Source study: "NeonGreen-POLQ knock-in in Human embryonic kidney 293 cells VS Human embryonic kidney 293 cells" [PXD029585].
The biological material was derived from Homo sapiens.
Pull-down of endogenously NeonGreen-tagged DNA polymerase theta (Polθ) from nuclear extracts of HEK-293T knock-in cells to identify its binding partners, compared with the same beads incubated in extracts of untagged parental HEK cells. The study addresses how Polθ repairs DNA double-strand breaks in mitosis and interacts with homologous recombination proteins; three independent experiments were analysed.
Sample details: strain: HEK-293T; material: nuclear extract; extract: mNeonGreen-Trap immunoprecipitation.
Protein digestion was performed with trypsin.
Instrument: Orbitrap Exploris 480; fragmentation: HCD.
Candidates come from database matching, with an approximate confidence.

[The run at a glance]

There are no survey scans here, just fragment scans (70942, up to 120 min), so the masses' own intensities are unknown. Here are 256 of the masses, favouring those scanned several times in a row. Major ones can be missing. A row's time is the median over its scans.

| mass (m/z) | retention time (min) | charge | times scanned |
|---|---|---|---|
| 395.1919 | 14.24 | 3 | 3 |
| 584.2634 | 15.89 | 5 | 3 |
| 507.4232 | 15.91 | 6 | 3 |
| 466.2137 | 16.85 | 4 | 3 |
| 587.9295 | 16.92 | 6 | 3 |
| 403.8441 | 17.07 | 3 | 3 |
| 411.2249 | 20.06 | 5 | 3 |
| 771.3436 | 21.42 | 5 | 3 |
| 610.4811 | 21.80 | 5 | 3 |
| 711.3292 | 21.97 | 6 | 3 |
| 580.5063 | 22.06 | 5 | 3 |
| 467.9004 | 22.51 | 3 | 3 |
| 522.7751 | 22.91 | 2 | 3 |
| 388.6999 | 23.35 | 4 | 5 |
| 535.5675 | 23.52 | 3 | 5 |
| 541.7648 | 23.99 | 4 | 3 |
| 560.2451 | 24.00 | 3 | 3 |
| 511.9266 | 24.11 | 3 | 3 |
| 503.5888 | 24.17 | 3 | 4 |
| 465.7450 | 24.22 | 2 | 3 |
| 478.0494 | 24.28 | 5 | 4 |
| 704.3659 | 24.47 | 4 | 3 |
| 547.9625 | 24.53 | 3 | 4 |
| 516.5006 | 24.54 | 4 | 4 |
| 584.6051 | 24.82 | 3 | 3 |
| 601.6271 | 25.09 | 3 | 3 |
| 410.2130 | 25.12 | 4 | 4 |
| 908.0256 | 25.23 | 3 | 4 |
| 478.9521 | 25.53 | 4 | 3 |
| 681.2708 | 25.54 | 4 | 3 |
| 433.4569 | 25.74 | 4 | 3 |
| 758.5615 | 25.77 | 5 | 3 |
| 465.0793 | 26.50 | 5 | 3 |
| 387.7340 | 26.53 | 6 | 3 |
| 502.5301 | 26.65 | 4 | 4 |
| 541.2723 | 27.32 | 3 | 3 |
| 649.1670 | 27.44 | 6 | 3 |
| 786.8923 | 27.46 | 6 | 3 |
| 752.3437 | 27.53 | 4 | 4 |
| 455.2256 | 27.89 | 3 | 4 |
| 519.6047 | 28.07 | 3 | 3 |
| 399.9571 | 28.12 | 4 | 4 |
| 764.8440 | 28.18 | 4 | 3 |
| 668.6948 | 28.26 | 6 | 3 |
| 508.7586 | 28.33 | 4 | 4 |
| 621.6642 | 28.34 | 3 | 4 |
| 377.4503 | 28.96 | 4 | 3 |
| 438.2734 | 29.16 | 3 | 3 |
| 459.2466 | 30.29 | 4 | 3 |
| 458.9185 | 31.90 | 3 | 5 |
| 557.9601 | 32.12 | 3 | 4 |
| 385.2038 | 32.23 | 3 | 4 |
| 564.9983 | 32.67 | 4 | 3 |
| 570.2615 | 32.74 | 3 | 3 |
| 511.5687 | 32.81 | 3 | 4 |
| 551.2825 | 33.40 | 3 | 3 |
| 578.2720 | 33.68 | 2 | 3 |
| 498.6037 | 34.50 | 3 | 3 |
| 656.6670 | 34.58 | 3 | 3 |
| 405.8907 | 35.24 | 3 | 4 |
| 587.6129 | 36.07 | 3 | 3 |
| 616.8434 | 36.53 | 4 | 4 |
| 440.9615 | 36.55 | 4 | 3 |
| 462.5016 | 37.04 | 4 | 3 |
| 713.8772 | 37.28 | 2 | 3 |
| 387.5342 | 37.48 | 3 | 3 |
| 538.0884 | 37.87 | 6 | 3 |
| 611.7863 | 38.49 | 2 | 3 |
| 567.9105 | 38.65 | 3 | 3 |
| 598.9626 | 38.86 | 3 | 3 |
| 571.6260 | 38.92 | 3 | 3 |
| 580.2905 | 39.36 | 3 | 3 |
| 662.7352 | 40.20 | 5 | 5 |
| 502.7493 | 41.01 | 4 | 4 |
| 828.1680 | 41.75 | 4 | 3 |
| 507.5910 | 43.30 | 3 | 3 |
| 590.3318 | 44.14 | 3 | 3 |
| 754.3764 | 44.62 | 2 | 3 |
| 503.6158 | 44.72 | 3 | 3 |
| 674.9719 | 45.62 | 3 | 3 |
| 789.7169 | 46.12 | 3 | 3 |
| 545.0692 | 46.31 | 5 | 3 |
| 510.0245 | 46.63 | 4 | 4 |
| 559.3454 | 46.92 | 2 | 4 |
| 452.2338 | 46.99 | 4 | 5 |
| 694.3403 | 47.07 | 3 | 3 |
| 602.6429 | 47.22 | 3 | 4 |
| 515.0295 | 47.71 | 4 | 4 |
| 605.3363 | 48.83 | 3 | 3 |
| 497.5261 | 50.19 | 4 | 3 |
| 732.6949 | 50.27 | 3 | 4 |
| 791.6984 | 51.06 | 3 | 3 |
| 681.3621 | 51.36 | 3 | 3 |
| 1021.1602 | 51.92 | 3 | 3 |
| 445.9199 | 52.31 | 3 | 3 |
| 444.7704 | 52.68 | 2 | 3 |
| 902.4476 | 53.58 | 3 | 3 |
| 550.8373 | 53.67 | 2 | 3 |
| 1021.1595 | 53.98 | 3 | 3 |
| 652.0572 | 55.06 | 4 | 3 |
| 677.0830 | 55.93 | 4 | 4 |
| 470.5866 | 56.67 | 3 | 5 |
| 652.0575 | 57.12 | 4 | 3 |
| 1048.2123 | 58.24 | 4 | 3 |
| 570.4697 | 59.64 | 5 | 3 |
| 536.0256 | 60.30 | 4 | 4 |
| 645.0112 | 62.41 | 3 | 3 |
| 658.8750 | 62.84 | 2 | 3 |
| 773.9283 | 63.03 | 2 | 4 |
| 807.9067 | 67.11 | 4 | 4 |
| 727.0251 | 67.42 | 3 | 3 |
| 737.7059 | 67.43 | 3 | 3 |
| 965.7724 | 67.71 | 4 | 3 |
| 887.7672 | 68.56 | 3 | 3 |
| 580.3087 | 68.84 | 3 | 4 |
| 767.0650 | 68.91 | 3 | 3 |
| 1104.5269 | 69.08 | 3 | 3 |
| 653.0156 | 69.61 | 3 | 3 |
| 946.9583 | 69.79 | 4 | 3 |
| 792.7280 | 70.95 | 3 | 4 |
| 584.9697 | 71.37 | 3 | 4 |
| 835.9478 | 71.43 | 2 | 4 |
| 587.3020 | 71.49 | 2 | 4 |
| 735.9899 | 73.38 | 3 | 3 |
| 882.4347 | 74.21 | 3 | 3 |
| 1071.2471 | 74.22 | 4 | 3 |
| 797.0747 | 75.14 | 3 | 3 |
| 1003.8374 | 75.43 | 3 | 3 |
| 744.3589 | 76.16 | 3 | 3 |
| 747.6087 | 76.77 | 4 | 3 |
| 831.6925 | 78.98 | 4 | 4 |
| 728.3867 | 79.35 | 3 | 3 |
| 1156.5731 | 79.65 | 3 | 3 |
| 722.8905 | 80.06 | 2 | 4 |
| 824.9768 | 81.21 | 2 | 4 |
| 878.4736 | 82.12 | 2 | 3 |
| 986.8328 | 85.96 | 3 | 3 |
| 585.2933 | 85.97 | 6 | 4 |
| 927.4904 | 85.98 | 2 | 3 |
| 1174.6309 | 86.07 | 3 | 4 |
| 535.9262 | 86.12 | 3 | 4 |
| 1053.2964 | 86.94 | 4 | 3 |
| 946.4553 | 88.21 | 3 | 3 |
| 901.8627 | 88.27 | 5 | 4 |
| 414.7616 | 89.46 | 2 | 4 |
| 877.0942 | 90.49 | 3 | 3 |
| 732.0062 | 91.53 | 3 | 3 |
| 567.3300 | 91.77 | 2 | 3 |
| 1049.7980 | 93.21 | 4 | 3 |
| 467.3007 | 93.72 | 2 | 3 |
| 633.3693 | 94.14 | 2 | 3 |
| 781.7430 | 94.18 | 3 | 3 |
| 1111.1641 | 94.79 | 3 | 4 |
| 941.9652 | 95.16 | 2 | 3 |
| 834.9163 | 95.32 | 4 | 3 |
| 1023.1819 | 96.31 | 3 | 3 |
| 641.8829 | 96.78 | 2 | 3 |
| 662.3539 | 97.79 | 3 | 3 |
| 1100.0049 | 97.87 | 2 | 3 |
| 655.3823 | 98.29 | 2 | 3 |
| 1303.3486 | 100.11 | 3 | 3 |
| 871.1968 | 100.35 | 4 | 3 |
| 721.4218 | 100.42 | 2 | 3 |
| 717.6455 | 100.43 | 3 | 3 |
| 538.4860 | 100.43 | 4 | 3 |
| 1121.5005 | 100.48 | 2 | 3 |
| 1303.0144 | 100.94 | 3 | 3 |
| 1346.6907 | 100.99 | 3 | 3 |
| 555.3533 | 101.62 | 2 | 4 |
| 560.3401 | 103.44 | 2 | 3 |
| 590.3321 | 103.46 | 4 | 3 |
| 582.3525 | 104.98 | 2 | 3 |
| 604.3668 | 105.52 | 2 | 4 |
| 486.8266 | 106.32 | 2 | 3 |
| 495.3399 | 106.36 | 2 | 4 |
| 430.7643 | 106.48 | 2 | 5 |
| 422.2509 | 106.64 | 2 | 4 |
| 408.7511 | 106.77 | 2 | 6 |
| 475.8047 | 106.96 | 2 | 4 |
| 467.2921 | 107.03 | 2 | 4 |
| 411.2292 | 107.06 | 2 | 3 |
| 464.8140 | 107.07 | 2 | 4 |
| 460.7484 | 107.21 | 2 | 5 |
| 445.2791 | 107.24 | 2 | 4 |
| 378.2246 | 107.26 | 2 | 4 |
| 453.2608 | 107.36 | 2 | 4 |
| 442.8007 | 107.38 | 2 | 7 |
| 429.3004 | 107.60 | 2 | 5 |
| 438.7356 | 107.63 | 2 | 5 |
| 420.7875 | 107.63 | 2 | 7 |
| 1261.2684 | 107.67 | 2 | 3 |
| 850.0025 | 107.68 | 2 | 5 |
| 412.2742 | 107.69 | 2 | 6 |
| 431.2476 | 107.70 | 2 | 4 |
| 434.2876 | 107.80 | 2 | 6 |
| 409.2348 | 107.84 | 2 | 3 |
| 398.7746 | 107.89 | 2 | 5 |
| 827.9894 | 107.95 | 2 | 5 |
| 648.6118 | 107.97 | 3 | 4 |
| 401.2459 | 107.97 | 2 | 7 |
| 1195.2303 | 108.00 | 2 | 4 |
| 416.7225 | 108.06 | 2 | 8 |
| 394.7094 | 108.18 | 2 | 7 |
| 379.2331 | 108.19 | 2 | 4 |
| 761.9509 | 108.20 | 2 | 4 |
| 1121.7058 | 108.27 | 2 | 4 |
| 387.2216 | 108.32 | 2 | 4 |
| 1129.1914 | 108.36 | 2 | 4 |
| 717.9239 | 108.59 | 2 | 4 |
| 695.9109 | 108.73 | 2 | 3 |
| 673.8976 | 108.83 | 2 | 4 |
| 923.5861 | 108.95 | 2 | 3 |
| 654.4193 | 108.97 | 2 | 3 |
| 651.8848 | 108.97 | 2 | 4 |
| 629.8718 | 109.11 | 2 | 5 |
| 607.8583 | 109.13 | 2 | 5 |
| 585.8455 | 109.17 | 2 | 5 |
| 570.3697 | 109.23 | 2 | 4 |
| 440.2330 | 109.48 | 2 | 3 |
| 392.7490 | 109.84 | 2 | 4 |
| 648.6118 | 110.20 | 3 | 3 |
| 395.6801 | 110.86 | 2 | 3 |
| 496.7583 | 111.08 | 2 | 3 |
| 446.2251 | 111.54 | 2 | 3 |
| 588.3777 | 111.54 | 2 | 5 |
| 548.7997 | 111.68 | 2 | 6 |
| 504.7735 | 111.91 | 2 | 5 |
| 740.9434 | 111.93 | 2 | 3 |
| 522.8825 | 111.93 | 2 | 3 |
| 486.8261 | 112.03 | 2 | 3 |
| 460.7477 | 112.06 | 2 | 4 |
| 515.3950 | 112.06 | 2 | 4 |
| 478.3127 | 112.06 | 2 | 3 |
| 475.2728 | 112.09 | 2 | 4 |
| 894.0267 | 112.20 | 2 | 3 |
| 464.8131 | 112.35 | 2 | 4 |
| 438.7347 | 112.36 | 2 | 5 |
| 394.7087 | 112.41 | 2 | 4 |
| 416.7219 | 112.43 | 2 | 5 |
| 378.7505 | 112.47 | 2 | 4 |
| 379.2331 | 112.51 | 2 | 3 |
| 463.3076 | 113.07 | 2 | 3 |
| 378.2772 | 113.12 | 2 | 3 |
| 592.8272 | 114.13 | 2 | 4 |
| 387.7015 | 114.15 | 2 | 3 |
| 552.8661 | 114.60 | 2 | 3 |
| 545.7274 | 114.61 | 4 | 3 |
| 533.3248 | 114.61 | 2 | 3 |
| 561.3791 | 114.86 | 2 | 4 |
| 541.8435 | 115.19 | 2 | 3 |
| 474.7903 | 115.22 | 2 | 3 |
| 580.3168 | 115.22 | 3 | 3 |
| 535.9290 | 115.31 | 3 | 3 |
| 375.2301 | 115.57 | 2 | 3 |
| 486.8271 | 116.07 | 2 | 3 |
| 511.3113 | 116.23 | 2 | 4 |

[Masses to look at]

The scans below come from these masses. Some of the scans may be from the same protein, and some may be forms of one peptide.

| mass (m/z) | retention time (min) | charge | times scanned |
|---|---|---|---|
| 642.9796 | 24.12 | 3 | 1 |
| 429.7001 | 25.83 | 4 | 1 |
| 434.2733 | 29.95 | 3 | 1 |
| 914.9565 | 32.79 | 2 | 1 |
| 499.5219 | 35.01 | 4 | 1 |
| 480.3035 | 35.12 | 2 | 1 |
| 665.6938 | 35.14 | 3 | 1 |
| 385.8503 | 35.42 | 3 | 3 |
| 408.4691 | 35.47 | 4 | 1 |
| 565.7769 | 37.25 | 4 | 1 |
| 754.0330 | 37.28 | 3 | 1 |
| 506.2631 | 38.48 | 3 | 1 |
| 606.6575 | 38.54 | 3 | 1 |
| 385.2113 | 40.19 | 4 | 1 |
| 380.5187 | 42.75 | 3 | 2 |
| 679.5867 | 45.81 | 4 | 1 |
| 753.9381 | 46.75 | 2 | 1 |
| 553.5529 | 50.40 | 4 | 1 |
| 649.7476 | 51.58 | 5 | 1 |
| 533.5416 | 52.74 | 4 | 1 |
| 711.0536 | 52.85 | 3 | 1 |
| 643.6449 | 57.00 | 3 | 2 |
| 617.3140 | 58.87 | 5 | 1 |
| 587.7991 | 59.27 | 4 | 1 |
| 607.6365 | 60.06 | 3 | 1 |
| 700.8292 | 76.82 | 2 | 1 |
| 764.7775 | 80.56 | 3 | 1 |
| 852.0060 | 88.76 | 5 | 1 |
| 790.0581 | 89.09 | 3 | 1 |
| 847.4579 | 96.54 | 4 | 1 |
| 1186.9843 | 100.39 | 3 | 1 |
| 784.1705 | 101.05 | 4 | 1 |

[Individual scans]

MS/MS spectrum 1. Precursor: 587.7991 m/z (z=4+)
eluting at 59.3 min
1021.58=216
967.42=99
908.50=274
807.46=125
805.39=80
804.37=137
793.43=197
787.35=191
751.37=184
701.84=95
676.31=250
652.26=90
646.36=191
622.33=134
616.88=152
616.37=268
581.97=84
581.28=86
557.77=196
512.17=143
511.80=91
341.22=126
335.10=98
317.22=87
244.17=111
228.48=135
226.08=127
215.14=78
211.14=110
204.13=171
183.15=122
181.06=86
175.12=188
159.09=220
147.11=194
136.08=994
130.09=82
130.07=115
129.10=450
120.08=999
Leading candidate: QRTHFTSQQLQELEATFQR
Confidence: 60%
Protein: Pituitary homeobox 1 (PITX1, P78337) (or a close relative), if the peptide is right
Interpreted peaks: 120.08 [F immonium], 557.77 [b9++], 175.12 [y1+], 751.37 [y6+], 622.33 [y5+]
Probably mixed in: KFLQEFYQDDELGK/3 at m/z 587.29, with 147.11 [y1+], 204.13 [y2+], 317.22 [y3+], 646.36 [b5+], 676.31 [y6+], 793.43 [b6+], 804.37 [y7+]

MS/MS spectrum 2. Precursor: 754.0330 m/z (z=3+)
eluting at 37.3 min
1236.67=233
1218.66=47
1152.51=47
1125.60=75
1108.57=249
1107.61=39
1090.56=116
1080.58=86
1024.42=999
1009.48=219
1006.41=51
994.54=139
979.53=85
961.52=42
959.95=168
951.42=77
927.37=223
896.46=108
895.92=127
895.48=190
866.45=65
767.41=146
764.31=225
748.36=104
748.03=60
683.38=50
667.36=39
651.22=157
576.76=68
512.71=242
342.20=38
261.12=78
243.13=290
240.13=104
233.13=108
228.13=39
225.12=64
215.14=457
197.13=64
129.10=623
Leading candidate: KPYDCKECGKSFSSLGNLQR
Confidence: 60%
Protein: Zinc finger protein 443 (ZNF443, Q9Y2A4), if the peptide is right
Interpreted peaks: 1024.42 [b9+], 1108.57 [y10+], 512.71 [b9++], 1236.67 [y11+], 1090.56 [y10-H2O+], 748.36 [precursor-NH3+++], 576.76 [b10++], 748.03 [precursor-H2O+++], 1006.41 [b9-H2O+], 683.38 [y6-NH3+], 1152.51 [b10+], 1218.66 [y11-H2O+]

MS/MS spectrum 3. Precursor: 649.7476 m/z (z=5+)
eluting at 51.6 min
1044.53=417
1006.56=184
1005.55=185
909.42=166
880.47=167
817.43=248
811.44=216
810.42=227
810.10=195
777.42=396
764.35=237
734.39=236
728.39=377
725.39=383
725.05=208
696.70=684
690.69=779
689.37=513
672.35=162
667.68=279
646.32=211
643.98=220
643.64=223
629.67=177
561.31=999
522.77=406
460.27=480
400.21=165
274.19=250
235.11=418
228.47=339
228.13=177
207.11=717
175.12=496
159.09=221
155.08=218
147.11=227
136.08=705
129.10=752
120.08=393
Leading candidate: SFVSIKDQRPVNHLHQNSLLNQQTWVR
Confidence: 99%
Protein: Rho GTPase-activating protein 21 (ARHGAP21, Q5T5U3)
Interpreted peaks: 561.31 [y4+], 207.11 [a2+], 696.70 [b18+++], 689.37 [y5+], 175.12 [y1+], 460.27 [y3+], 235.11 [b2+], 1044.53 [b18++], 777.42 [b7+], 120.08 [F immonium], 667.68 [b17+++], 274.19 [y2+], 817.43 [y6+], 734.39 [b19+++], 159.09 [W immonium], 811.44 [b14++], 810.10 [b21+++], 228.13 [internal LN], 629.67 [b16+++], 400.21 [y6-H2O++], 672.35 [y5-NH3+]

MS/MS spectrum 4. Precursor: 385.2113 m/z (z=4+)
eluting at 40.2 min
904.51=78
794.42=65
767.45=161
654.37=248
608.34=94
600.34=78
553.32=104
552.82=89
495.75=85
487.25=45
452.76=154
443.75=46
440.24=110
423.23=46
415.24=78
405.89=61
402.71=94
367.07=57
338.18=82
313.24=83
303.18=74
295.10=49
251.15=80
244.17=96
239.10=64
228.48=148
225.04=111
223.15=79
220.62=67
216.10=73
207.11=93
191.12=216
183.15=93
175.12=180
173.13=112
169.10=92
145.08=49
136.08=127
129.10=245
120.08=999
Leading candidate: AFSQSIHLTLHQR
Confidence: 99%
Protein: Zinc finger protein 892 (ZNF892, A0A087WUV0)
Interpreted peaks: 120.08 [F immonium], 654.37 [y5+], 191.12 [a2+], 175.12 [y1+], 767.45 [y6+], 452.76 [y7++], 440.24 [y3+], 553.32 [y4+], 608.34 [y10-NH3++], 552.82 [y9++], 338.18 [internal SIH], 251.15 [internal IH], 223.15 [internal IH-CO], 904.51 [y7+], 303.18 [y2+], 216.10 [internal SQ], 220.62 [y3++], 443.75 [y7-H2O++]

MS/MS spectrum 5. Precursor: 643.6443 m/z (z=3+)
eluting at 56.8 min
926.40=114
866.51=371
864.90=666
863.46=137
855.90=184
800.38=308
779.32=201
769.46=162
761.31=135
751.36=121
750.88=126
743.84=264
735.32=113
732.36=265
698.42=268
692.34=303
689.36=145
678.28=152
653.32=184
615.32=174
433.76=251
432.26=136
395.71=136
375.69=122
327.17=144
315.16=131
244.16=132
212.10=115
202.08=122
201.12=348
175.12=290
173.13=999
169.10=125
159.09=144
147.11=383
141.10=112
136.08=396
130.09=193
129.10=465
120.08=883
Leading candidate: TVEICPFSFDSRDKER
Confidence: 90%
Protein: Targeting protein for Xklp2 (TPX2, Q9ULW0)
Interpreted peaks: 173.13 [a2+], 120.08 [F immonium], 864.90 [y14++], 201.12 [b2+], 800.38 [y13++], 692.34 [y11++], 175.12 [y1+], 743.84 [y12++], 855.90 [y14-H2O++], 395.71 [y6++], 432.26 [y3+], 735.32 [y12-NH3++]

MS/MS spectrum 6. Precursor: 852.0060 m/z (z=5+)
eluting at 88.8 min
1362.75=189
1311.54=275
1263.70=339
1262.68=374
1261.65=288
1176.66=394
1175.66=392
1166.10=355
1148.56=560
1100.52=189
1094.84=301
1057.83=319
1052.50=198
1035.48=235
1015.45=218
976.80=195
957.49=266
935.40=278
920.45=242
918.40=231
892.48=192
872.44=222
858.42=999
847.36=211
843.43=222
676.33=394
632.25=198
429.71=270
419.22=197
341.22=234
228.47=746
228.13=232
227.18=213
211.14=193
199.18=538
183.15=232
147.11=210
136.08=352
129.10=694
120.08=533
Leading candidate: LIKDDASDVQEDSAMEDKFYSLDELHILDMIEQGSAGK
Confidence: 90%
Protein: E3 ubiquitin-protein ligase DZIP3 (DZIP3, Q86Y13)
Interpreted peaks: 858.42 [b8+], 129.10 [y1-H2O+], 1148.56 [y11+], 199.18 [a2+], 120.08 [F immonium], 676.33 [y7+], 136.08 [Y immonium], 1057.83 [y28+++], 1261.65 [y12+], 429.71 [b8++], 957.49 [b9+], 920.45 [y9+], 1035.48 [y10+], 228.13 [internal VQ], 227.18 [b2+], 147.11 [y1+], 419.22 [y5+], 1100.52 [y29+++]
Probably mixed in: GAQAM[+15.9949]QFGQPLVFDMAYENYMK/3 at m/z 852.39, with 847.36 [y6+], 918.40 [y7+], 935.40 [b9+], 1311.54 [y10+]

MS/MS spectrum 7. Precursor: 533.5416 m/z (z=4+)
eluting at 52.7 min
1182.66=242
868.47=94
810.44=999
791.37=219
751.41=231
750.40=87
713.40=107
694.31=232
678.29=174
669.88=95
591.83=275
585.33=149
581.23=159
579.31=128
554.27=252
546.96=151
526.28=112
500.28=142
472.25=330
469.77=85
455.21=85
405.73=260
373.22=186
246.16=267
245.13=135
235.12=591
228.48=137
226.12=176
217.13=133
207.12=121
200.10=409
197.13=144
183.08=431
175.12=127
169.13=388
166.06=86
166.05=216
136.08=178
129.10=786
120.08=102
Leading candidate: AQPVPHYGVPFKPQIPEAR
Confidence: 99%
Protein: Targeting protein for Xklp2 (TPX2, Q9ULW0)
Interpreted peaks: 810.44 [y7+], 235.12 [internal PH], 183.08 [b2-NH3+], 200.10 [b2+], 169.13 [internal PV-CO], 472.25 [y4+], 591.83 [y10++], 246.16 [y2+], 405.73 [y7++], 554.27 [internal PHYGV], 1182.66 [y10+], 751.41 [y13++], 373.22 [internal PFK], 136.08 [Y immonium], 226.12 [internal QP], 546.96 [y14+++], 585.33 [y5+], 197.13 [internal PV], 245.13 [internal PF], 217.13 [internal PF-CO], 579.31 [y15+++], 175.12 [y1+], 207.12 [internal PH-CO], 713.40 [y6+], 120.08 [F immonium], 669.88 [y12++], 868.47 [y15++], 469.77 [y8++]

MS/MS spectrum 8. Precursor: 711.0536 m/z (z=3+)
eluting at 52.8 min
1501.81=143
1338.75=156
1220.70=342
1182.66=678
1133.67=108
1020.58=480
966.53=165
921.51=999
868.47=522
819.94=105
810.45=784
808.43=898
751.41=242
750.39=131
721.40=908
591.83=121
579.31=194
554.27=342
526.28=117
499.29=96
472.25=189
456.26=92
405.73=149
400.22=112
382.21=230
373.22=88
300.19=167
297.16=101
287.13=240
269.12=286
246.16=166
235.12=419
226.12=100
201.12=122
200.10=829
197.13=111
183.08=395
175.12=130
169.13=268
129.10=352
The same neutral mass as scan 7, in a different charge state and at about the same time. Recurring here: that scan's y2+, y4+, y7+, y7++, y10+, y10++, y13++ and y15++.
Leading candidate: AQPVPHYGVPFKPQIPEAR
Confidence: 99%
Protein: Targeting protein for Xklp2 (TPX2, Q9ULW0)
Interpreted peaks: 921.51 [y8-NH3+], 200.10 [b2+], 810.45 [y7+], 1182.66 [y10+], 868.47 [y15++], 235.12 [internal PH], 183.08 [b2-NH3+], 554.27 [internal PHYGV], 169.13 [internal PV-CO], 751.41 [y13++], 472.25 [y4+], 246.16 [y2+], 966.53 [y17++], 1338.75 [y12+], 405.73 [y7++], 1501.81 [y13+], 175.12 [y1+], 591.83 [y10++], 197.13 [internal PV], 819.94 [y14++], 297.16 [b3+], 226.12 [internal QP], 373.22 [internal PFK]
Probably mixed in: AQSLVISPPAPSPR/2 at m/z 710.40, with 287.13 [b3+], 400.22 [b4+], 456.26 [y4+], 499.29 [b5+], 721.40 [y7+], 808.43 [y8+], 1020.58 [y10+], 1133.67 [y11+], 1220.70 [y12+]

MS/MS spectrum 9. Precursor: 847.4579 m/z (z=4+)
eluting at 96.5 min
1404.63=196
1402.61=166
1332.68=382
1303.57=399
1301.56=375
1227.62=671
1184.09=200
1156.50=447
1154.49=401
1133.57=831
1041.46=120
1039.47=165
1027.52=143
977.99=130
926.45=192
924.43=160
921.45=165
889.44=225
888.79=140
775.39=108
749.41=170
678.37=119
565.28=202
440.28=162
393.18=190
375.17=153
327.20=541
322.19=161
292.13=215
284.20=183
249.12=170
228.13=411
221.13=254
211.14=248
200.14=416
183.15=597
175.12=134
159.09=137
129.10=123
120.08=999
Leading candidate: NLVLLGLPISTPDVISQLEHEEELEREVSK
Confidence: 90%
Protein: Zinc finger protein 892 (ZNF892, A0A087WUV0)
Interpreted peaks: 1133.57 [y19++], 1227.62 [y21++], 327.20 [b3+], 200.14 [a2+], 228.13 [b2+], 1332.68 [y23++], 1184.09 [y20++], 284.20 [internal LLG], 921.45 [y15++], 440.28 [b4+], 1027.52 [y17++], 888.79 [y23+++], 977.99 [y16++], 129.10 [y1-H2O+]

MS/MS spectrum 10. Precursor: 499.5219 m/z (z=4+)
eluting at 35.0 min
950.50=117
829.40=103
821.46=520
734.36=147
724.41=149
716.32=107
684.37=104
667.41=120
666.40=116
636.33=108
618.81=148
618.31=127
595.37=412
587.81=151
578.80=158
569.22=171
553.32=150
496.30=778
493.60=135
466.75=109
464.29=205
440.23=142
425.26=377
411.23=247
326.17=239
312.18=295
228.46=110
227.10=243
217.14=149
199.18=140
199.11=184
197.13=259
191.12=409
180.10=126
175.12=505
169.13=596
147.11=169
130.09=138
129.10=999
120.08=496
Leading candidate: AFKDTGKTPVEPEVAIHR
Confidence: 90%
Protein: Small ribosomal subunit protein uS10 (RPS20, P60866)
Interpreted peaks: 496.30 [y4+], 169.13 [internal PV-CO], 821.46 [y7+], 175.12 [y1+], 120.08 [F immonium], 595.37 [y5+], 191.12 [a2+], 425.26 [y3+], 312.18 [y2+], 197.13 [internal PV], 411.23 [y7++], 227.10 [internal EP], 326.17 [internal PVE], 199.11 [internal TP], 578.80 [b11-H2O++], 587.81 [b11++], 724.41 [y6+], 950.50 [y8+], 466.75 [y8-H2O++], 636.33 [b12++]

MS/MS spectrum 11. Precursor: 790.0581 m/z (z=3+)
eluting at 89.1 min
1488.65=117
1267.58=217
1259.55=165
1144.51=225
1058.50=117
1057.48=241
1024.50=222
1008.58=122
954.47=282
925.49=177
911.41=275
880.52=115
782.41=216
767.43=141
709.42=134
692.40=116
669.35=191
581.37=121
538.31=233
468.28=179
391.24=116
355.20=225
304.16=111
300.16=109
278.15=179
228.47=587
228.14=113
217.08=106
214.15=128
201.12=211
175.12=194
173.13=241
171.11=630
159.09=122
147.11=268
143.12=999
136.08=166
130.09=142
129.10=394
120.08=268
Leading candidate: GLEPEKIIGATDSCGDLMFLMK
Confidence: 99%
Protein: Chromobox protein homolog 5 (CBX5, P45973)
Interpreted peaks: 143.12 [a2+], 171.11 [b2+], 129.10 [y1-H2O+], 954.47 [y8+], 120.08 [F immonium], 147.11 [y1+], 1057.48 [y9+], 538.31 [y4+], 355.20 [internal PEK], 1144.51 [y10+], 669.35 [y5+], 278.15 [y2+], 468.28 [internal PEKI], 1259.55 [y11+], 130.09 [y1-NH3+], 767.43 [b7+], 1008.58 [b10+], 581.37 [internal PEKII], 1488.65 [y14+], 391.24 [y3+], 880.52 [b8+], 300.16 [b3+], 217.08 [internal TD]

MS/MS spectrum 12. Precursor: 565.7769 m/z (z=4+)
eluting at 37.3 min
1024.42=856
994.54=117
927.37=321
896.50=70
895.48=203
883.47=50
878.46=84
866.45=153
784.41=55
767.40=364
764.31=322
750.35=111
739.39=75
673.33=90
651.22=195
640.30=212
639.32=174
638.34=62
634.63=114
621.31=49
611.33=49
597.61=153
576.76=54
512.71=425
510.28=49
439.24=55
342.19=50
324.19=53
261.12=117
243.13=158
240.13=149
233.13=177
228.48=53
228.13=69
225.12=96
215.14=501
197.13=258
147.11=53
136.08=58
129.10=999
Leading candidate: KPYDCKECGKSFSSLGNLQR
Confidence: 60%
Protein: Zinc finger protein 443 (ZNF443, Q9Y2A4), if the peptide is right
Interpreted peaks: 1024.42 [b9+], 512.71 [b9++], 638.34 [y12-H2O++], 136.08 [Y immonium], 576.76 [b10++]

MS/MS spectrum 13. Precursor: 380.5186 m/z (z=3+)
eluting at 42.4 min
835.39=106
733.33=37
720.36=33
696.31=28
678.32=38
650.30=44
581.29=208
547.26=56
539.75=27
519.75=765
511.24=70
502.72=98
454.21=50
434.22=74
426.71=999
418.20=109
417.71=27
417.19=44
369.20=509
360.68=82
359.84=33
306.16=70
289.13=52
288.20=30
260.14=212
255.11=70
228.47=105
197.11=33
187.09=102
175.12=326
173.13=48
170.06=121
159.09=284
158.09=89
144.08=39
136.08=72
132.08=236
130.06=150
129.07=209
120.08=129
Leading candidate: TWDRFQMR
Confidence: 99%
Protein: Small ribosomal subunit protein uS10 (RPS20, P60866)
Interpreted peaks: 426.71 [y6++], 519.75 [y7++], 369.20 [y5++], 175.12 [y1+], 159.09 [W immonium], 260.14 [a2+], 581.29 [y4+], 120.08 [F immonium], 418.20 [y6-NH3++], 835.39 [y6-NH3+], 158.09 [y1-NH3+], 360.68 [y5-NH3++], 434.22 [y3+], 306.16 [y2+], 511.24 [y7-NH3++], 547.26 [internal DRFQ], 289.13 [y2-NH3+], 417.19 [y3-NH3+], 720.36 [y5-NH3+]

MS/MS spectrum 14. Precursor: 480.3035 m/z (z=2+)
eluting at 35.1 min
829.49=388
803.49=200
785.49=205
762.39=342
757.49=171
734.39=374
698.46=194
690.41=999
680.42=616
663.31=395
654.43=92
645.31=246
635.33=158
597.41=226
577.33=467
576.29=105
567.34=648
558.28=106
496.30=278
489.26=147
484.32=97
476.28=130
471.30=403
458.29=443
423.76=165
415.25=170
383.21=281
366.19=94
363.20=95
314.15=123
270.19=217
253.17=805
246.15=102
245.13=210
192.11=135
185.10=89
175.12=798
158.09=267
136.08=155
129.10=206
Leading candidate: IRITLTSR
Confidence: 99%
Protein: Small ribosomal subunit protein uS10 (RPS20, P60866)
Interpreted peaks: 690.41 [y6+], 253.17 [b2-NH3+], 175.12 [y1+], 577.33 [y5+], 471.30 [precursor-H2O++], 829.49 [y7-NH3+], 158.09 [y1-NH3+], 597.41 [b5+], 270.19 [b2+], 245.13 [y2-NH3+], 785.49 [b7+], 698.46 [b6+], 757.49 [a7+], 415.25 [y7-NH3++], 423.76 [y7++], 476.28 [y4+], 484.32 [b4+], 363.20 [y3+]
Probably mixed in: RFGQSSVLAIHAR/3 at m/z 481.27, with 246.15 [y2+], 383.21 [y3+], 489.26 [b4+], 496.30 [y4+], 567.34 [y5+], 576.29 [b5+], 680.42 [y6+], 762.39 [b7+]

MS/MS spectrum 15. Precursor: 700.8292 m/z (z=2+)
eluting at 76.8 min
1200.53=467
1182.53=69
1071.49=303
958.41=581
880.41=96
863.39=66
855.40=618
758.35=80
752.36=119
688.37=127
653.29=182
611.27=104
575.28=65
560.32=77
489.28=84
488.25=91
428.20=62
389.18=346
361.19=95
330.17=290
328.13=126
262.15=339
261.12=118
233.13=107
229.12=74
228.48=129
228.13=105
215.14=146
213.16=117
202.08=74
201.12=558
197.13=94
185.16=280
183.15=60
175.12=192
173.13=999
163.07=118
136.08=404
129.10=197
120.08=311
Compared with scan 5, the neutral mass is about 528.27 Da lighter. The peaks in common include scan 5's b2+ and y1+. Moved by the same mass, divided by the ion's charge: scan 5's y11++ to 428.20 (y7++ here).
Leading candidate: TVEICPFSFDSR
Confidence: 99%
Protein: Targeting protein for Xklp2 (TPX2, Q9ULW0)
Interpreted peaks: 173.13 [a2+], 855.40 [y7+], 958.41 [y8+], 201.12 [b2+], 1200.53 [y10+], 262.15 [y2+], 120.08 [F immonium], 1071.49 [y9+], 330.17 [b3+], 175.12 [y1+], 611.27 [y5+], 758.35 [y6+], 229.12 [internal VE], 1182.53 [y10-H2O+], 428.20 [y7++]

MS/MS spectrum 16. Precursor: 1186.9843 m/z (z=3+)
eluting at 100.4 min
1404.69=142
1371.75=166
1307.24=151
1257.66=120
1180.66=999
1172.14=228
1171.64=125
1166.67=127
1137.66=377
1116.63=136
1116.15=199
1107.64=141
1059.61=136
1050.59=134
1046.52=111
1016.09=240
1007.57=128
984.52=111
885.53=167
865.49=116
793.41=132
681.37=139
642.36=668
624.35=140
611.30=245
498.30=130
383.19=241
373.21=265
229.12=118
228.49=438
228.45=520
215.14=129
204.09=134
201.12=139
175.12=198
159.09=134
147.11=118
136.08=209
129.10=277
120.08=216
Leading candidate: RLIDLHSPSEIVKQITSISIEPGVEVEVTIADA
Confidence: 90%
Protein: Small ribosomal subunit protein uS10 (RPS20, P60866)
Interpreted peaks: 1180.66 [b21++], 611.30 [internal PGVEVE], 383.19 [internal EPGV], 1016.09 [b18++], 1172.14 [b21-NH3++], 1116.15 [b20++], 1371.75 [b25++], 1307.24 [b24++], 1107.64 [b20-NH3++], 1059.61 [b19++], 1050.59 [b19-H2O++], 498.30 [b4+], 1007.57 [b18-NH3++], 1171.64 [b21-H2O++], 865.49 [b15++]

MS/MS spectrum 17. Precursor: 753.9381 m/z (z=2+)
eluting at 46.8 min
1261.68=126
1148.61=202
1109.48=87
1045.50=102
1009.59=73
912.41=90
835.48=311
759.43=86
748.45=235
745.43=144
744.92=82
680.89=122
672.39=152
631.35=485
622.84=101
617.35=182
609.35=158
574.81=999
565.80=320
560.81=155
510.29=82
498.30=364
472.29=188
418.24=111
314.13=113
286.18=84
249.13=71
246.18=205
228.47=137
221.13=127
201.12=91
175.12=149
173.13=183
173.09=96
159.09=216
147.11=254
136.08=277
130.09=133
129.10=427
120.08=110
Leading candidate: RLIDLHSPSEIVK
Confidence: 99%
Protein: Small ribosomal subunit protein uS10 (RPS20, P60866)
Interpreted peaks: 574.81 [b10++], 631.35 [b11++], 129.10 [y1-H2O+], 498.30 [b4+], 565.80 [b10-H2O++], 835.48 [b7+], 147.11 [y1+], 748.45 [b6+], 246.18 [y2+], 1148.61 [b10+], 672.39 [y6+], 745.43 [precursor-NH3++], 130.09 [y1-NH3+], 1261.68 [b11+], 680.89 [b12++], 314.13 [internal PSE], 418.24 [b7++], 622.84 [b11-NH3++], 759.43 [y7+], 744.92 [precursor-H2O++], 510.29 [b9++]

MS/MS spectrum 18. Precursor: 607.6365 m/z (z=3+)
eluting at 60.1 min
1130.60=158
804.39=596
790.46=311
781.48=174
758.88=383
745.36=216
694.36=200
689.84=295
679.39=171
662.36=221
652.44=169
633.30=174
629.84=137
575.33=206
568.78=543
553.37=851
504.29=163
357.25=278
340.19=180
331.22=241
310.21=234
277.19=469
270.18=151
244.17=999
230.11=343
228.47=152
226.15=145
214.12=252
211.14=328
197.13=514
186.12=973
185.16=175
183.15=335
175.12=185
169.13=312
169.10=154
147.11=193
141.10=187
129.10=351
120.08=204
Leading candidate: NVTQIEPFCLETDRR
Confidence: 90%
Protein: Targeting protein for Xklp2 (TPX2, Q9ULW0)
Interpreted peaks: 186.12 [a2+], 804.39 [y13++], 568.78 [y9++], 689.84 [y11++], 214.12 [b2+], 331.22 [y2+], 745.36 [y12-NH3++], 120.08 [F immonium], 175.12 [y1+], 340.19 [internal IEP], 633.30 [y10++]
Probably mixed in: TRFVASKPLEEEEMEVPVLPK/4 at m/z 607.82, with 147.11 [y1+], 244.17 [y2+], 357.25 [y3+], 504.29 [b4+], 553.37 [y5+], 575.33 [b5+], 652.44 [y6+], 662.36 [b6+], 781.48 [y7+], 790.46 [b7+]

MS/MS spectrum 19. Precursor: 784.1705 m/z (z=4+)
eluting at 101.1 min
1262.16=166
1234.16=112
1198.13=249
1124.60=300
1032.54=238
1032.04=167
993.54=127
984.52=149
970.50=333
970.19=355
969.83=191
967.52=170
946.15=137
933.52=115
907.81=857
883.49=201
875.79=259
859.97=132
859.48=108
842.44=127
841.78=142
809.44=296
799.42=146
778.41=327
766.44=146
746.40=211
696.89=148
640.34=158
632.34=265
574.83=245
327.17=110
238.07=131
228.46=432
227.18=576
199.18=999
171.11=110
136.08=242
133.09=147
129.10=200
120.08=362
Leading candidate: LLADPTGAFGKETDLLLDDSLVSIFGNRR
Confidence: 90%
Protein: Peroxiredoxin-5, mitochondrial (PRDX5, P30044)
Interpreted peaks: 199.18 [a2+], 907.81 [y25+++], 227.18 [b2+], 120.08 [F immonium], 1124.60 [y20++], 632.34 [y11++], 1198.13 [y21++], 574.83 [y10++], 1032.54 [y18++ isotope], 746.40 [y13++], 969.83 [y27+++], 967.52 [y17++], 1032.04 [y18++], 1262.16 [y23++], 841.78 [y23+++], 946.15 [y26+++], 1234.16 [b24-H2O++], 327.17 [internal PTGA], 859.48 [y15++]

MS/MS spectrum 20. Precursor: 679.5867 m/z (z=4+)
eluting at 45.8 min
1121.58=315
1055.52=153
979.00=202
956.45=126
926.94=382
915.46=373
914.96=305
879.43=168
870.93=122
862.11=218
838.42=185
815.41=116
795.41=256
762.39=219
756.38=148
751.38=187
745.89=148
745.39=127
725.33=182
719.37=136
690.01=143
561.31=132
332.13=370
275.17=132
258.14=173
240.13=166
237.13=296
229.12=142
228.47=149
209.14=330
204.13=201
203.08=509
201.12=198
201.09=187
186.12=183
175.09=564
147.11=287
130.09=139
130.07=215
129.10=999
Leading candidate: MAEVEAQKAQQLEEARLQEEEQK
Confidence: 99%
Protein: Targeting protein for Xklp2 (TPX2, Q9ULW0)
Interpreted peaks: 129.10 [y1-H2O+], 175.09 [a2+], 203.08 [b2+], 915.46 [y15++ isotope], 332.13 [b3+], 914.96 [y15++], 147.11 [y1+], 795.41 [y20+++], 762.39 [y19+++], 862.11 [y22+++], 979.00 [y16++], 201.12 [internal EV-CO], 201.09 [internal AE], 751.38 [y12++], 838.42 [y21+++], 258.14 [y2-NH3+], 879.43 [y14++], 229.12 [internal EV], 130.09 [y1-NH3+], 719.37 [y18+++], 275.17 [y2+], 870.93 [y14-NH3++], 815.41 [y13++]

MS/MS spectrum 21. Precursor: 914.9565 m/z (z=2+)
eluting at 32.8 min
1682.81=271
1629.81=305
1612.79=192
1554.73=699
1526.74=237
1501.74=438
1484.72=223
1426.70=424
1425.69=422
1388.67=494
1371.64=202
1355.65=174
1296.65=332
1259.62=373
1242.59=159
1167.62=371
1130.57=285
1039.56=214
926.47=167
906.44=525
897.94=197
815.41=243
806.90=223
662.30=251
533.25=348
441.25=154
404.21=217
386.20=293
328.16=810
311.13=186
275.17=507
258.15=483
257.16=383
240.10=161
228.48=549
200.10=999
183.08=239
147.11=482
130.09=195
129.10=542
Relative to scan 20, the neutral mass is about 886.42 Da lighter. Recurring here: that scan's y1+, y2+ and y13++.
Leading candidate: AQQLEEARLQEEEQK
Confidence: 99%
Protein: Targeting protein for Xklp2 (TPX2, Q9ULW0)
Interpreted peaks: 200.10 [b2+], 328.16 [b3+], 1554.73 [b13+], 129.10 [y1-H2O+], 906.44 [precursor-NH3++], 275.17 [y2+], 1388.67 [y11+], 258.15 [y2-NH3+], 147.11 [y1+], 1501.74 [y12+], 1426.70 [b12+ isotope], 1425.69 [b12+], 257.16 [y2-H2O+], 1259.62 [y10+], 1167.62 [b10+], 533.25 [y4+], 1296.65 [b11+], 1629.81 [y13+], 386.20 [y3-H2O+], 1130.57 [y9+], 1682.81 [b14+], 662.30 [y5+], 815.41 [y13++], 183.08 [b2-NH3+], 1526.74 [a13+], 1484.72 [y12-NH3+], 806.90 [y13-NH3++], 404.21 [y3+], 1039.56 [b9+], 1371.64 [y11-NH3+], 130.09 [y1-NH3+], 1612.79 [y13-NH3+], 311.13 [b3-NH3+], 926.47 [b8+], 1242.59 [y10-NH3+], 441.25 [b4+]

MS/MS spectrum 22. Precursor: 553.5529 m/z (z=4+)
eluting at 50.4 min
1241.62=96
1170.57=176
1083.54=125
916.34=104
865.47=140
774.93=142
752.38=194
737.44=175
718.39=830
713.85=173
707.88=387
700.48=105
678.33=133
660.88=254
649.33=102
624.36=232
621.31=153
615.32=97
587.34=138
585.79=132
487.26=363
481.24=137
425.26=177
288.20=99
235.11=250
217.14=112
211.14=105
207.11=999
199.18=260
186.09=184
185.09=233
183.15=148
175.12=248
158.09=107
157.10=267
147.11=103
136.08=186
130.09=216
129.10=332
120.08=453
Leading candidate: TTSPPLSIPTTHLIHQPAGSR
Confidence: 90%
Protein: Rho GTPase-activating protein 21 (ARHGAP21, Q5T5U3)
Interpreted peaks: 707.88 [y13++], 487.26 [y5+], 185.09 [b2-H2O+], 752.38 [y7+], 158.09 [y1-NH3+], 615.32 [y6+]

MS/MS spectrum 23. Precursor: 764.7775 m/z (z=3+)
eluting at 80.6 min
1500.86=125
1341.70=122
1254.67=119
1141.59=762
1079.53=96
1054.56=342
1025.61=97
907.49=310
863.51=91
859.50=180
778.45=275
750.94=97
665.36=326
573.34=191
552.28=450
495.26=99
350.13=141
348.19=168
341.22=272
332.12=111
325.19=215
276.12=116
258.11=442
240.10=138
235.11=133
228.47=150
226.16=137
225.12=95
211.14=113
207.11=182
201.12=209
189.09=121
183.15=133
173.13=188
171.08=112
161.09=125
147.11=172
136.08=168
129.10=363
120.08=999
Leading candidate: [+42.0106]-SLPLNPKPFLNGLTGKPVMVK
Confidence: 90%
Protein: Small nuclear ribonucleoprotein F (SNRPF, P62306)
Interpreted peaks: 120.08 [F immonium], 129.10 [y1-H2O+], 325.19 [internal PLN], 573.34 [y5+], 859.50 [y8+], 147.11 [y1+], 1500.86 [y14+], 750.94 [y14++], 1025.61 [y19++], 225.12 [b2-H2O+], 863.51 [y16++]
Probably mixed in: TSSISFEILGFNSK/2 at m/z 765.40, with 189.09 [b2+], 276.12 [b3+], 348.19 [y3+], 495.26 [y4+], 552.28 [y5+], 665.36 [y6+], 778.45 [y7+], 907.49 [y8+], 1054.56 [y9+], 1141.59 [y10+], 1254.67 [y11+], 1341.70 [y12+]

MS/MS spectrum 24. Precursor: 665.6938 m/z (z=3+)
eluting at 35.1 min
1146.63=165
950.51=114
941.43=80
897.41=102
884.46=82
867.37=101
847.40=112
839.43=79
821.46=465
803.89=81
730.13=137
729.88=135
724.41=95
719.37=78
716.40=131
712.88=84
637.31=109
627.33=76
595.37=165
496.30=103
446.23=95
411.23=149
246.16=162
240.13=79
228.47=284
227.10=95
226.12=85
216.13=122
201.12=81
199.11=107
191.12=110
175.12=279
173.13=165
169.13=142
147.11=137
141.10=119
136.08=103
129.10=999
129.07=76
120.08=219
The same neutral mass as scan 10, in a different charge state and at about the same time. The peaks in common include scan 10's y1+, y4+, y5+, y6+, y7+, y7++ and y8+.
Leading candidate: AFKDTGKTPVEPEVAIHR
Confidence: 90%
Protein: Small ribosomal subunit protein uS10 (RPS20, P60866)
Interpreted peaks: 821.46 [y7+], 175.12 [y1+], 120.08 [F immonium], 1146.63 [y10+], 595.37 [y5+], 411.23 [y7++], 950.51 [y8+], 191.12 [a2+], 496.30 [y4+], 724.41 [y6+], 627.33 [b12-H2O++]

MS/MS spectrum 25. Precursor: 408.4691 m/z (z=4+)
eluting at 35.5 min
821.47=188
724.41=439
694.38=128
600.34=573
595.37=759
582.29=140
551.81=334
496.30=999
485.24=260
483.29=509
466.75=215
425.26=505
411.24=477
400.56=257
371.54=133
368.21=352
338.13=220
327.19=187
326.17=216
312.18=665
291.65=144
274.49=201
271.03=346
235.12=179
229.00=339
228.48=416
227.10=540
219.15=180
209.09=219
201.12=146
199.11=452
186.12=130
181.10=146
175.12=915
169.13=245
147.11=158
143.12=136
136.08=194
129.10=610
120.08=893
Leading candidate: DTGKTPVE[-18.0106]PEVAIHR
Confidence: 45%
Runners-up: D[-18.0106]TGKTPVEPEVAIHR (15%); DT[-18.0106]GKTPVEPEVAIHR (15%); DTGKT[-18.0106]PVEPEVAIHR (15%)
The fragments leave the site open.
Protein: Small ribosomal subunit protein uS10 (RPS20, P60866)
Interpreted peaks under the best match: 496.30 [y4+], 175.12 [y1+], 595.37 [y5+], 312.18 [y2+], 227.10 [internal PE], 425.26 [y3+], 411.24 [y7++], 199.11 [internal TP], 724.41 [y6+], 485.24 [b5-H2O+], 338.13 [internal E[-18.0106]PE], 209.09 [internal E[-18.0106]P], 326.17 [internal PEV], 466.75 [y8++], 274.49 [y7+++], 821.47 [y7+], 181.10 [internal E[-18.0106]P-CO], 291.65 [b6-H2O++], 582.29 [b6-H2O+], 186.12 [internal GK]

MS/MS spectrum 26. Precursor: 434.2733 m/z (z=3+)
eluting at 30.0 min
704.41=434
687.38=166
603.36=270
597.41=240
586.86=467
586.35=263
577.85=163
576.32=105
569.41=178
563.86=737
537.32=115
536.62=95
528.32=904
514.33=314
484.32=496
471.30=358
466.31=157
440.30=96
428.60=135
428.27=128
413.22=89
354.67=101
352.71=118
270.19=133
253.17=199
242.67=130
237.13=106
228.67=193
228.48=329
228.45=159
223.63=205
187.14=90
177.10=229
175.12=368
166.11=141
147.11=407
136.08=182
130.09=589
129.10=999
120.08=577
Against scan 14, this peptide measures about 341.21 Da heavier. Recurring here: that scan's b2+, b4+ and b5+. Shifted by that mass: scan 14's y3+ to 704.41 (y6+ here).
Leading candidate: IRITLTSRNVK
Confidence: 99%
Protein: Small ribosomal subunit protein uS10 (RPS20, P60866)
Interpreted peaks: 129.10 [y1-H2O+], 528.32 [b9++], 130.09 [y1-NH3+], 484.32 [b4+], 704.41 [y6+], 147.11 [y1+], 471.30 [b8++], 603.36 [y5+], 597.41 [b5+], 253.17 [b2-NH3+], 569.41 [a5+], 687.38 [y6-NH3+], 577.85 [b10++], 466.31 [b4-H2O+], 428.60 [precursor-NH3+++], 270.19 [b2+], 242.67 [b4++], 428.27 [precursor-H2O+++], 352.71 [y6++]

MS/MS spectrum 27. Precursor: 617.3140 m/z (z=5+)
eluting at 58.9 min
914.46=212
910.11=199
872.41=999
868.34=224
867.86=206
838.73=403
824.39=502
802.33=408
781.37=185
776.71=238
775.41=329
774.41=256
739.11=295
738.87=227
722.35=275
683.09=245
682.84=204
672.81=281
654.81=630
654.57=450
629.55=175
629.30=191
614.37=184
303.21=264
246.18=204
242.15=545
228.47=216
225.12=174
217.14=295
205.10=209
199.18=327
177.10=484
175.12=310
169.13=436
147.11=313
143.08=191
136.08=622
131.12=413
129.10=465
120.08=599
Leading candidate: LQLLTGEHRPEDEEELEKELYREAR
Confidence: 90%
Protein: Metaxin-1 (MTX1, Q13505)
Interpreted peaks: 872.41 [y21+++], 136.08 [Y immonium], 242.15 [b2+], 824.39 [b14++], 838.73 [y20+++], 175.12 [y1+], 776.71 [y18+++], 910.11 [y22+++], 225.12 [b2-NH3+]

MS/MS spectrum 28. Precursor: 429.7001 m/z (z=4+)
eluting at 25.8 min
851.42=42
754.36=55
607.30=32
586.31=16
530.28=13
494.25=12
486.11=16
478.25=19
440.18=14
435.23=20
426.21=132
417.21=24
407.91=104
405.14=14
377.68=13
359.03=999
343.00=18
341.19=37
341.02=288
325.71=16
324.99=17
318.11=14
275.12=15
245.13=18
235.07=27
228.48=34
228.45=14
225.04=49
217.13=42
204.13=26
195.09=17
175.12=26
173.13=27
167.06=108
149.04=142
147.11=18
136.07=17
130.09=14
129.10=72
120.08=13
Leading candidate: M[+15.9949]STSQNSIPFEHHGK
Confidence: 99%
Protein: Isoform 2 of Casein kinase I isoform delta (CSNK1D, P48730-2)
Interpreted peaks: 426.21 [y7++], 129.10 [y1-H2O+], 754.36 [y6+], 851.42 [y7+], 341.19 [y3+], 607.30 [y5+], 235.07 [b2+], 204.13 [y2+], 417.21 [y7-H2O++], 478.25 [y4+], 147.11 [y1+], 318.11 [b3-H2O+], 405.14 [b4-H2O+], 130.09 [y1-NH3+], 120.08 [F immonium], 377.68 [y6++]

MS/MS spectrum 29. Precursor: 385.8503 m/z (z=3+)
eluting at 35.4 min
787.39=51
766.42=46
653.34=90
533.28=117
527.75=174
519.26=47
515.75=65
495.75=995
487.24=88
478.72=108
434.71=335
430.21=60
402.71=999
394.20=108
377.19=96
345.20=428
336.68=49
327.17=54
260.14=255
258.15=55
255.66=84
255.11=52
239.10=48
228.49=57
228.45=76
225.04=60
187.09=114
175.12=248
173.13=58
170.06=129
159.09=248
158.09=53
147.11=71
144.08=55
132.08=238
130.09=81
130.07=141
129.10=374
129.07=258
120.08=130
Compared with scan 13, this peptide measures about 16.00 Da heavier. The peaks in common include scan 13's y1+. Moved by the same mass, divided by the ion's charge: that scan's y5++ to 377.19, y6++ to 434.71, y7++ to 527.75.
Leading candidate: TWDRFQM[+15.9949]R
Confidence: 99%
Protein: Small ribosomal subunit protein uS10 (RPS20, P60866)
Interpreted peaks: 402.71 [y6-CH4SO++], 495.75 [y7-CH4SO++], 345.20 [y5-CH4SO++], 434.71 [y6++], 260.14 [a2+], 159.09 [W immonium], 175.12 [y1+], 527.75 [y7++], 120.08 [F immonium], 533.28 [y4-CH4SO+], 377.19 [y5++], 158.09 [y1-NH3+]

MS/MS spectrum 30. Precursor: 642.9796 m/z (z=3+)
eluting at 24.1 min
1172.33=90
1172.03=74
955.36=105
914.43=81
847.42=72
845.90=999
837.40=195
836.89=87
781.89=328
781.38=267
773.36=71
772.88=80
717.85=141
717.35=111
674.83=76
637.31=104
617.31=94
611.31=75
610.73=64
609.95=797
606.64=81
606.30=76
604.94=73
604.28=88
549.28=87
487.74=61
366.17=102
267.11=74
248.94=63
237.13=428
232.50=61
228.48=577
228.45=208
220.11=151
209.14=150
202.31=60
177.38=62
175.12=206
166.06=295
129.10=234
Leading candidate: VHEQSGERESELSAVNR
Confidence: 90%
Protein: Rho GTPase-activating protein 21 (ARHGAP21, Q5T5U3)
Interpreted peaks: 845.90 [y15++], 609.95 [y16+++], 237.13 [b2+], 781.38 [y14++], 175.12 [y1+], 837.40 [y15-NH3++], 209.14 [a2+], 717.85 [y13++ isotope], 717.35 [y13++], 637.31 [precursor-NH3+++], 366.17 [b3+], 836.89 [y15-H2O++], 914.43 [y16++]

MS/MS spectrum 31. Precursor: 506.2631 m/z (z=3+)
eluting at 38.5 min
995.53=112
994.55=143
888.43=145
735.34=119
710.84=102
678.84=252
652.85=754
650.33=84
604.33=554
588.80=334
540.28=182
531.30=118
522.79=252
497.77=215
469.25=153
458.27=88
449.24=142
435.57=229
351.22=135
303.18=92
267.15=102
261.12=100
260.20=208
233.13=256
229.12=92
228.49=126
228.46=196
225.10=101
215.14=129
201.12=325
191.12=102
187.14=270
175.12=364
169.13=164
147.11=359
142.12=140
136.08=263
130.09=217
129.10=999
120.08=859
Leading candidate: VEFFPHQEKDIK
Confidence: 90%
Protein: RNA-binding protein 26 (RBM26, Q5T8P6)
Interpreted peaks: 129.10 [y1-H2O+], 120.08 [F immonium], 147.11 [y1+], 201.12 [a2+], 130.09 [y1-NH3+], 497.77 [y8++], 260.20 [y2+], 449.24 [y7++], 735.34 [internal PHQEKD], 229.12 [b2+]

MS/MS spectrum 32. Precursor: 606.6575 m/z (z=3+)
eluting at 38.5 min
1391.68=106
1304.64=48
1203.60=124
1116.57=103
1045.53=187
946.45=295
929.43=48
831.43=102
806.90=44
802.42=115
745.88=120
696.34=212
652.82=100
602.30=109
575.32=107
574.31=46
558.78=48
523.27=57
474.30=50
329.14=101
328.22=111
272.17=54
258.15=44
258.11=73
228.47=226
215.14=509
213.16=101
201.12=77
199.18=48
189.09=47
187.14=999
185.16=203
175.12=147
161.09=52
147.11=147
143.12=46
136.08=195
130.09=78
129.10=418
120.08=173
Leading candidate: TLLVSTSAVDNNEAQKK
Confidence: 99%
Protein: RNA-binding protein 26 (RBM26, Q5T8P6)
Interpreted peaks: 187.14 [a2+], 215.14 [b2+], 129.10 [y1-H2O+], 946.45 [y8+], 696.34 [y13++], 185.16 [internal LV-CO], 1045.53 [y9+], 147.11 [y1+], 1203.60 [y11+], 745.88 [y14++], 802.42 [y15++], 328.22 [b3+], 602.30 [y11++], 1391.68 [y13+], 1116.57 [y10+], 831.43 [y7+], 213.16 [internal LV], 329.14 [internal VDN], 652.82 [y12++], 130.09 [y1-NH3+], 523.27 [y9++], 161.09 [internal ST-CO], 474.30 [y4+], 558.78 [y10++], 929.43 [y8-NH3+], 1304.64 [y12+], 189.09 [internal ST], 258.15 [internal SAV]

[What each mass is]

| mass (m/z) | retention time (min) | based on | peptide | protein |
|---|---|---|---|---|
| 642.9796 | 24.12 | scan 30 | VHEQSGERESELSAVNR | ARHGAP21 |
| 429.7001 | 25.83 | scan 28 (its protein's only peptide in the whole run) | M[+15.9949]STSQNSIPFEHHGK | CSNK1D (rests on one peptide) |
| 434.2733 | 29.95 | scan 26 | IRITLTSRNVK | RPS20 |
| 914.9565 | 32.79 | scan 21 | AQQLEEARLQEEEQK | TPX2 |
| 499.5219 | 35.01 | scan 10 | AFKDTGKTPVEPEVAIHR | RPS20 |
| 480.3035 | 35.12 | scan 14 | IRITLTSR | RPS20 |
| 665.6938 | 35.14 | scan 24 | AFKDTGKTPVEPEVAIHR | RPS20 |
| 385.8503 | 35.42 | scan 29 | TWDRFQM[+15.9949]R | RPS20 |
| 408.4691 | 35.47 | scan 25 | DTGKTPVE[-18.0106]PEVAIHR (site uncertain) | RPS20 |
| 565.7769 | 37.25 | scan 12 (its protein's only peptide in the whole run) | KPYDCKECGKSFSSLGNLQR (uncertain) | ZNF443, if the peptide is right (rests on one peptide) |
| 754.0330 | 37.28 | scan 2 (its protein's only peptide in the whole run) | KPYDCKECGKSFSSLGNLQR (uncertain) | ZNF443, if the peptide is right (rests on one peptide) |
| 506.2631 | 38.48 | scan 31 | VEFFPHQEKDIK | RBM26 |
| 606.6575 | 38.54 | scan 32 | TLLVSTSAVDNNEAQKK | RBM26 |
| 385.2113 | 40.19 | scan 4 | AFSQSIHLTLHQR | ZNF892 |
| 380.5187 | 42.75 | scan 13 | TWDRFQMR | RPS20 |
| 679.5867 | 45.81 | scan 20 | MAEVEAQKAQQLEEARLQEEEQK | TPX2 |
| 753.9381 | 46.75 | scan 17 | RLIDLHSPSEIVK | RPS20 |
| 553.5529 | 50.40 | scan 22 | TTSPPLSIPTTHLIHQPAGSR | ARHGAP21 |
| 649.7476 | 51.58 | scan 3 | SFVSIKDQRPVNHLHQNSLLNQQTWVR | ARHGAP21 |
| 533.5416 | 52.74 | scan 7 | AQPVPHYGVPFKPQIPEAR | TPX2 |
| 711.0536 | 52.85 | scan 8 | AQPVPHYGVPFKPQIPEAR | TPX2 |
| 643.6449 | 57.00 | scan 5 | TVEICPFSFDSRDKER | TPX2 |
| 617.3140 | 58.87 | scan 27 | LQLLTGEHRPEDEEELEKELYREAR | MTX1 |
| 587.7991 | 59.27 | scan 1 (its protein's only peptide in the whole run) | QRTHFTSQQLQELEATFQR (uncertain) | PITX1 (or a close relative), if the peptide is right (rests on one peptide) |
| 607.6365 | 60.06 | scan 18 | NVTQIEPFCLETDRR | TPX2 |
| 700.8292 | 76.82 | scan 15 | TVEICPFSFDSR | TPX2 |
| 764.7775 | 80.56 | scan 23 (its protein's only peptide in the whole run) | [+42.0106]-SLPLNPKPFLNGLTGKPVMVK | SNRPF (rests on one peptide) |
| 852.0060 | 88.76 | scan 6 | LIKDDASDVQEDSAMEDKFYSLDELHILDMIEQGSAGK | DZIP3 |
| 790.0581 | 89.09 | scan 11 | GLEPEKIIGATDSCGDLMFLMK | CBX5 |
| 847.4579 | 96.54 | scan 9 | NLVLLGLPISTPDVISQLEHEEELEREVSK | ZNF892 |
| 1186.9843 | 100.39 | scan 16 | RLIDLHSPSEIVKQITSISIEPGVEVEVTIADA | RPS20 |
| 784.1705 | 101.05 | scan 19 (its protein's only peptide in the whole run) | LLADPTGAFGKETDLLLDDSLVSIFGNRR | PRDX5 (rests on one peptide) |

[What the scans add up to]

- Scans 3, 22 and 30: 3 peptides of Rho GTPase-activating protein 21 (ARHGAP21, Q5T5U3). These scans cover residues 317-337, 642-668 and 1821-1837 of its 1958 residues.
- Scans 4 and 9: 2 peptides of Zinc finger protein 892 (ZNF892, A0A087WUV0). These scans cover residues 66-95 and 257-269 of its 522 residues.
- Scans 5, 7, 8, 15, 18, 20 and 21: 6 peptides of Targeting protein for Xklp2 (TPX2, Q9ULW0). These scans cover residues 513-547, 586-600 and 678-700 of its 747 residues.
- Scans 10, 13, 14, 16, 17, 24, 25, 26 and 29: 7 peptides of Small ribosomal subunit protein uS10 (RPS20, P60866). These scans cover residues 2-30, 76-83 and 87-119 of its 119 residues.
- Scans 31 and 32: 2 peptides of RNA-binding protein 26 (RBM26, Q5T8P6). These scans cover residues 95-106 and 710-726 of its 1007 residues.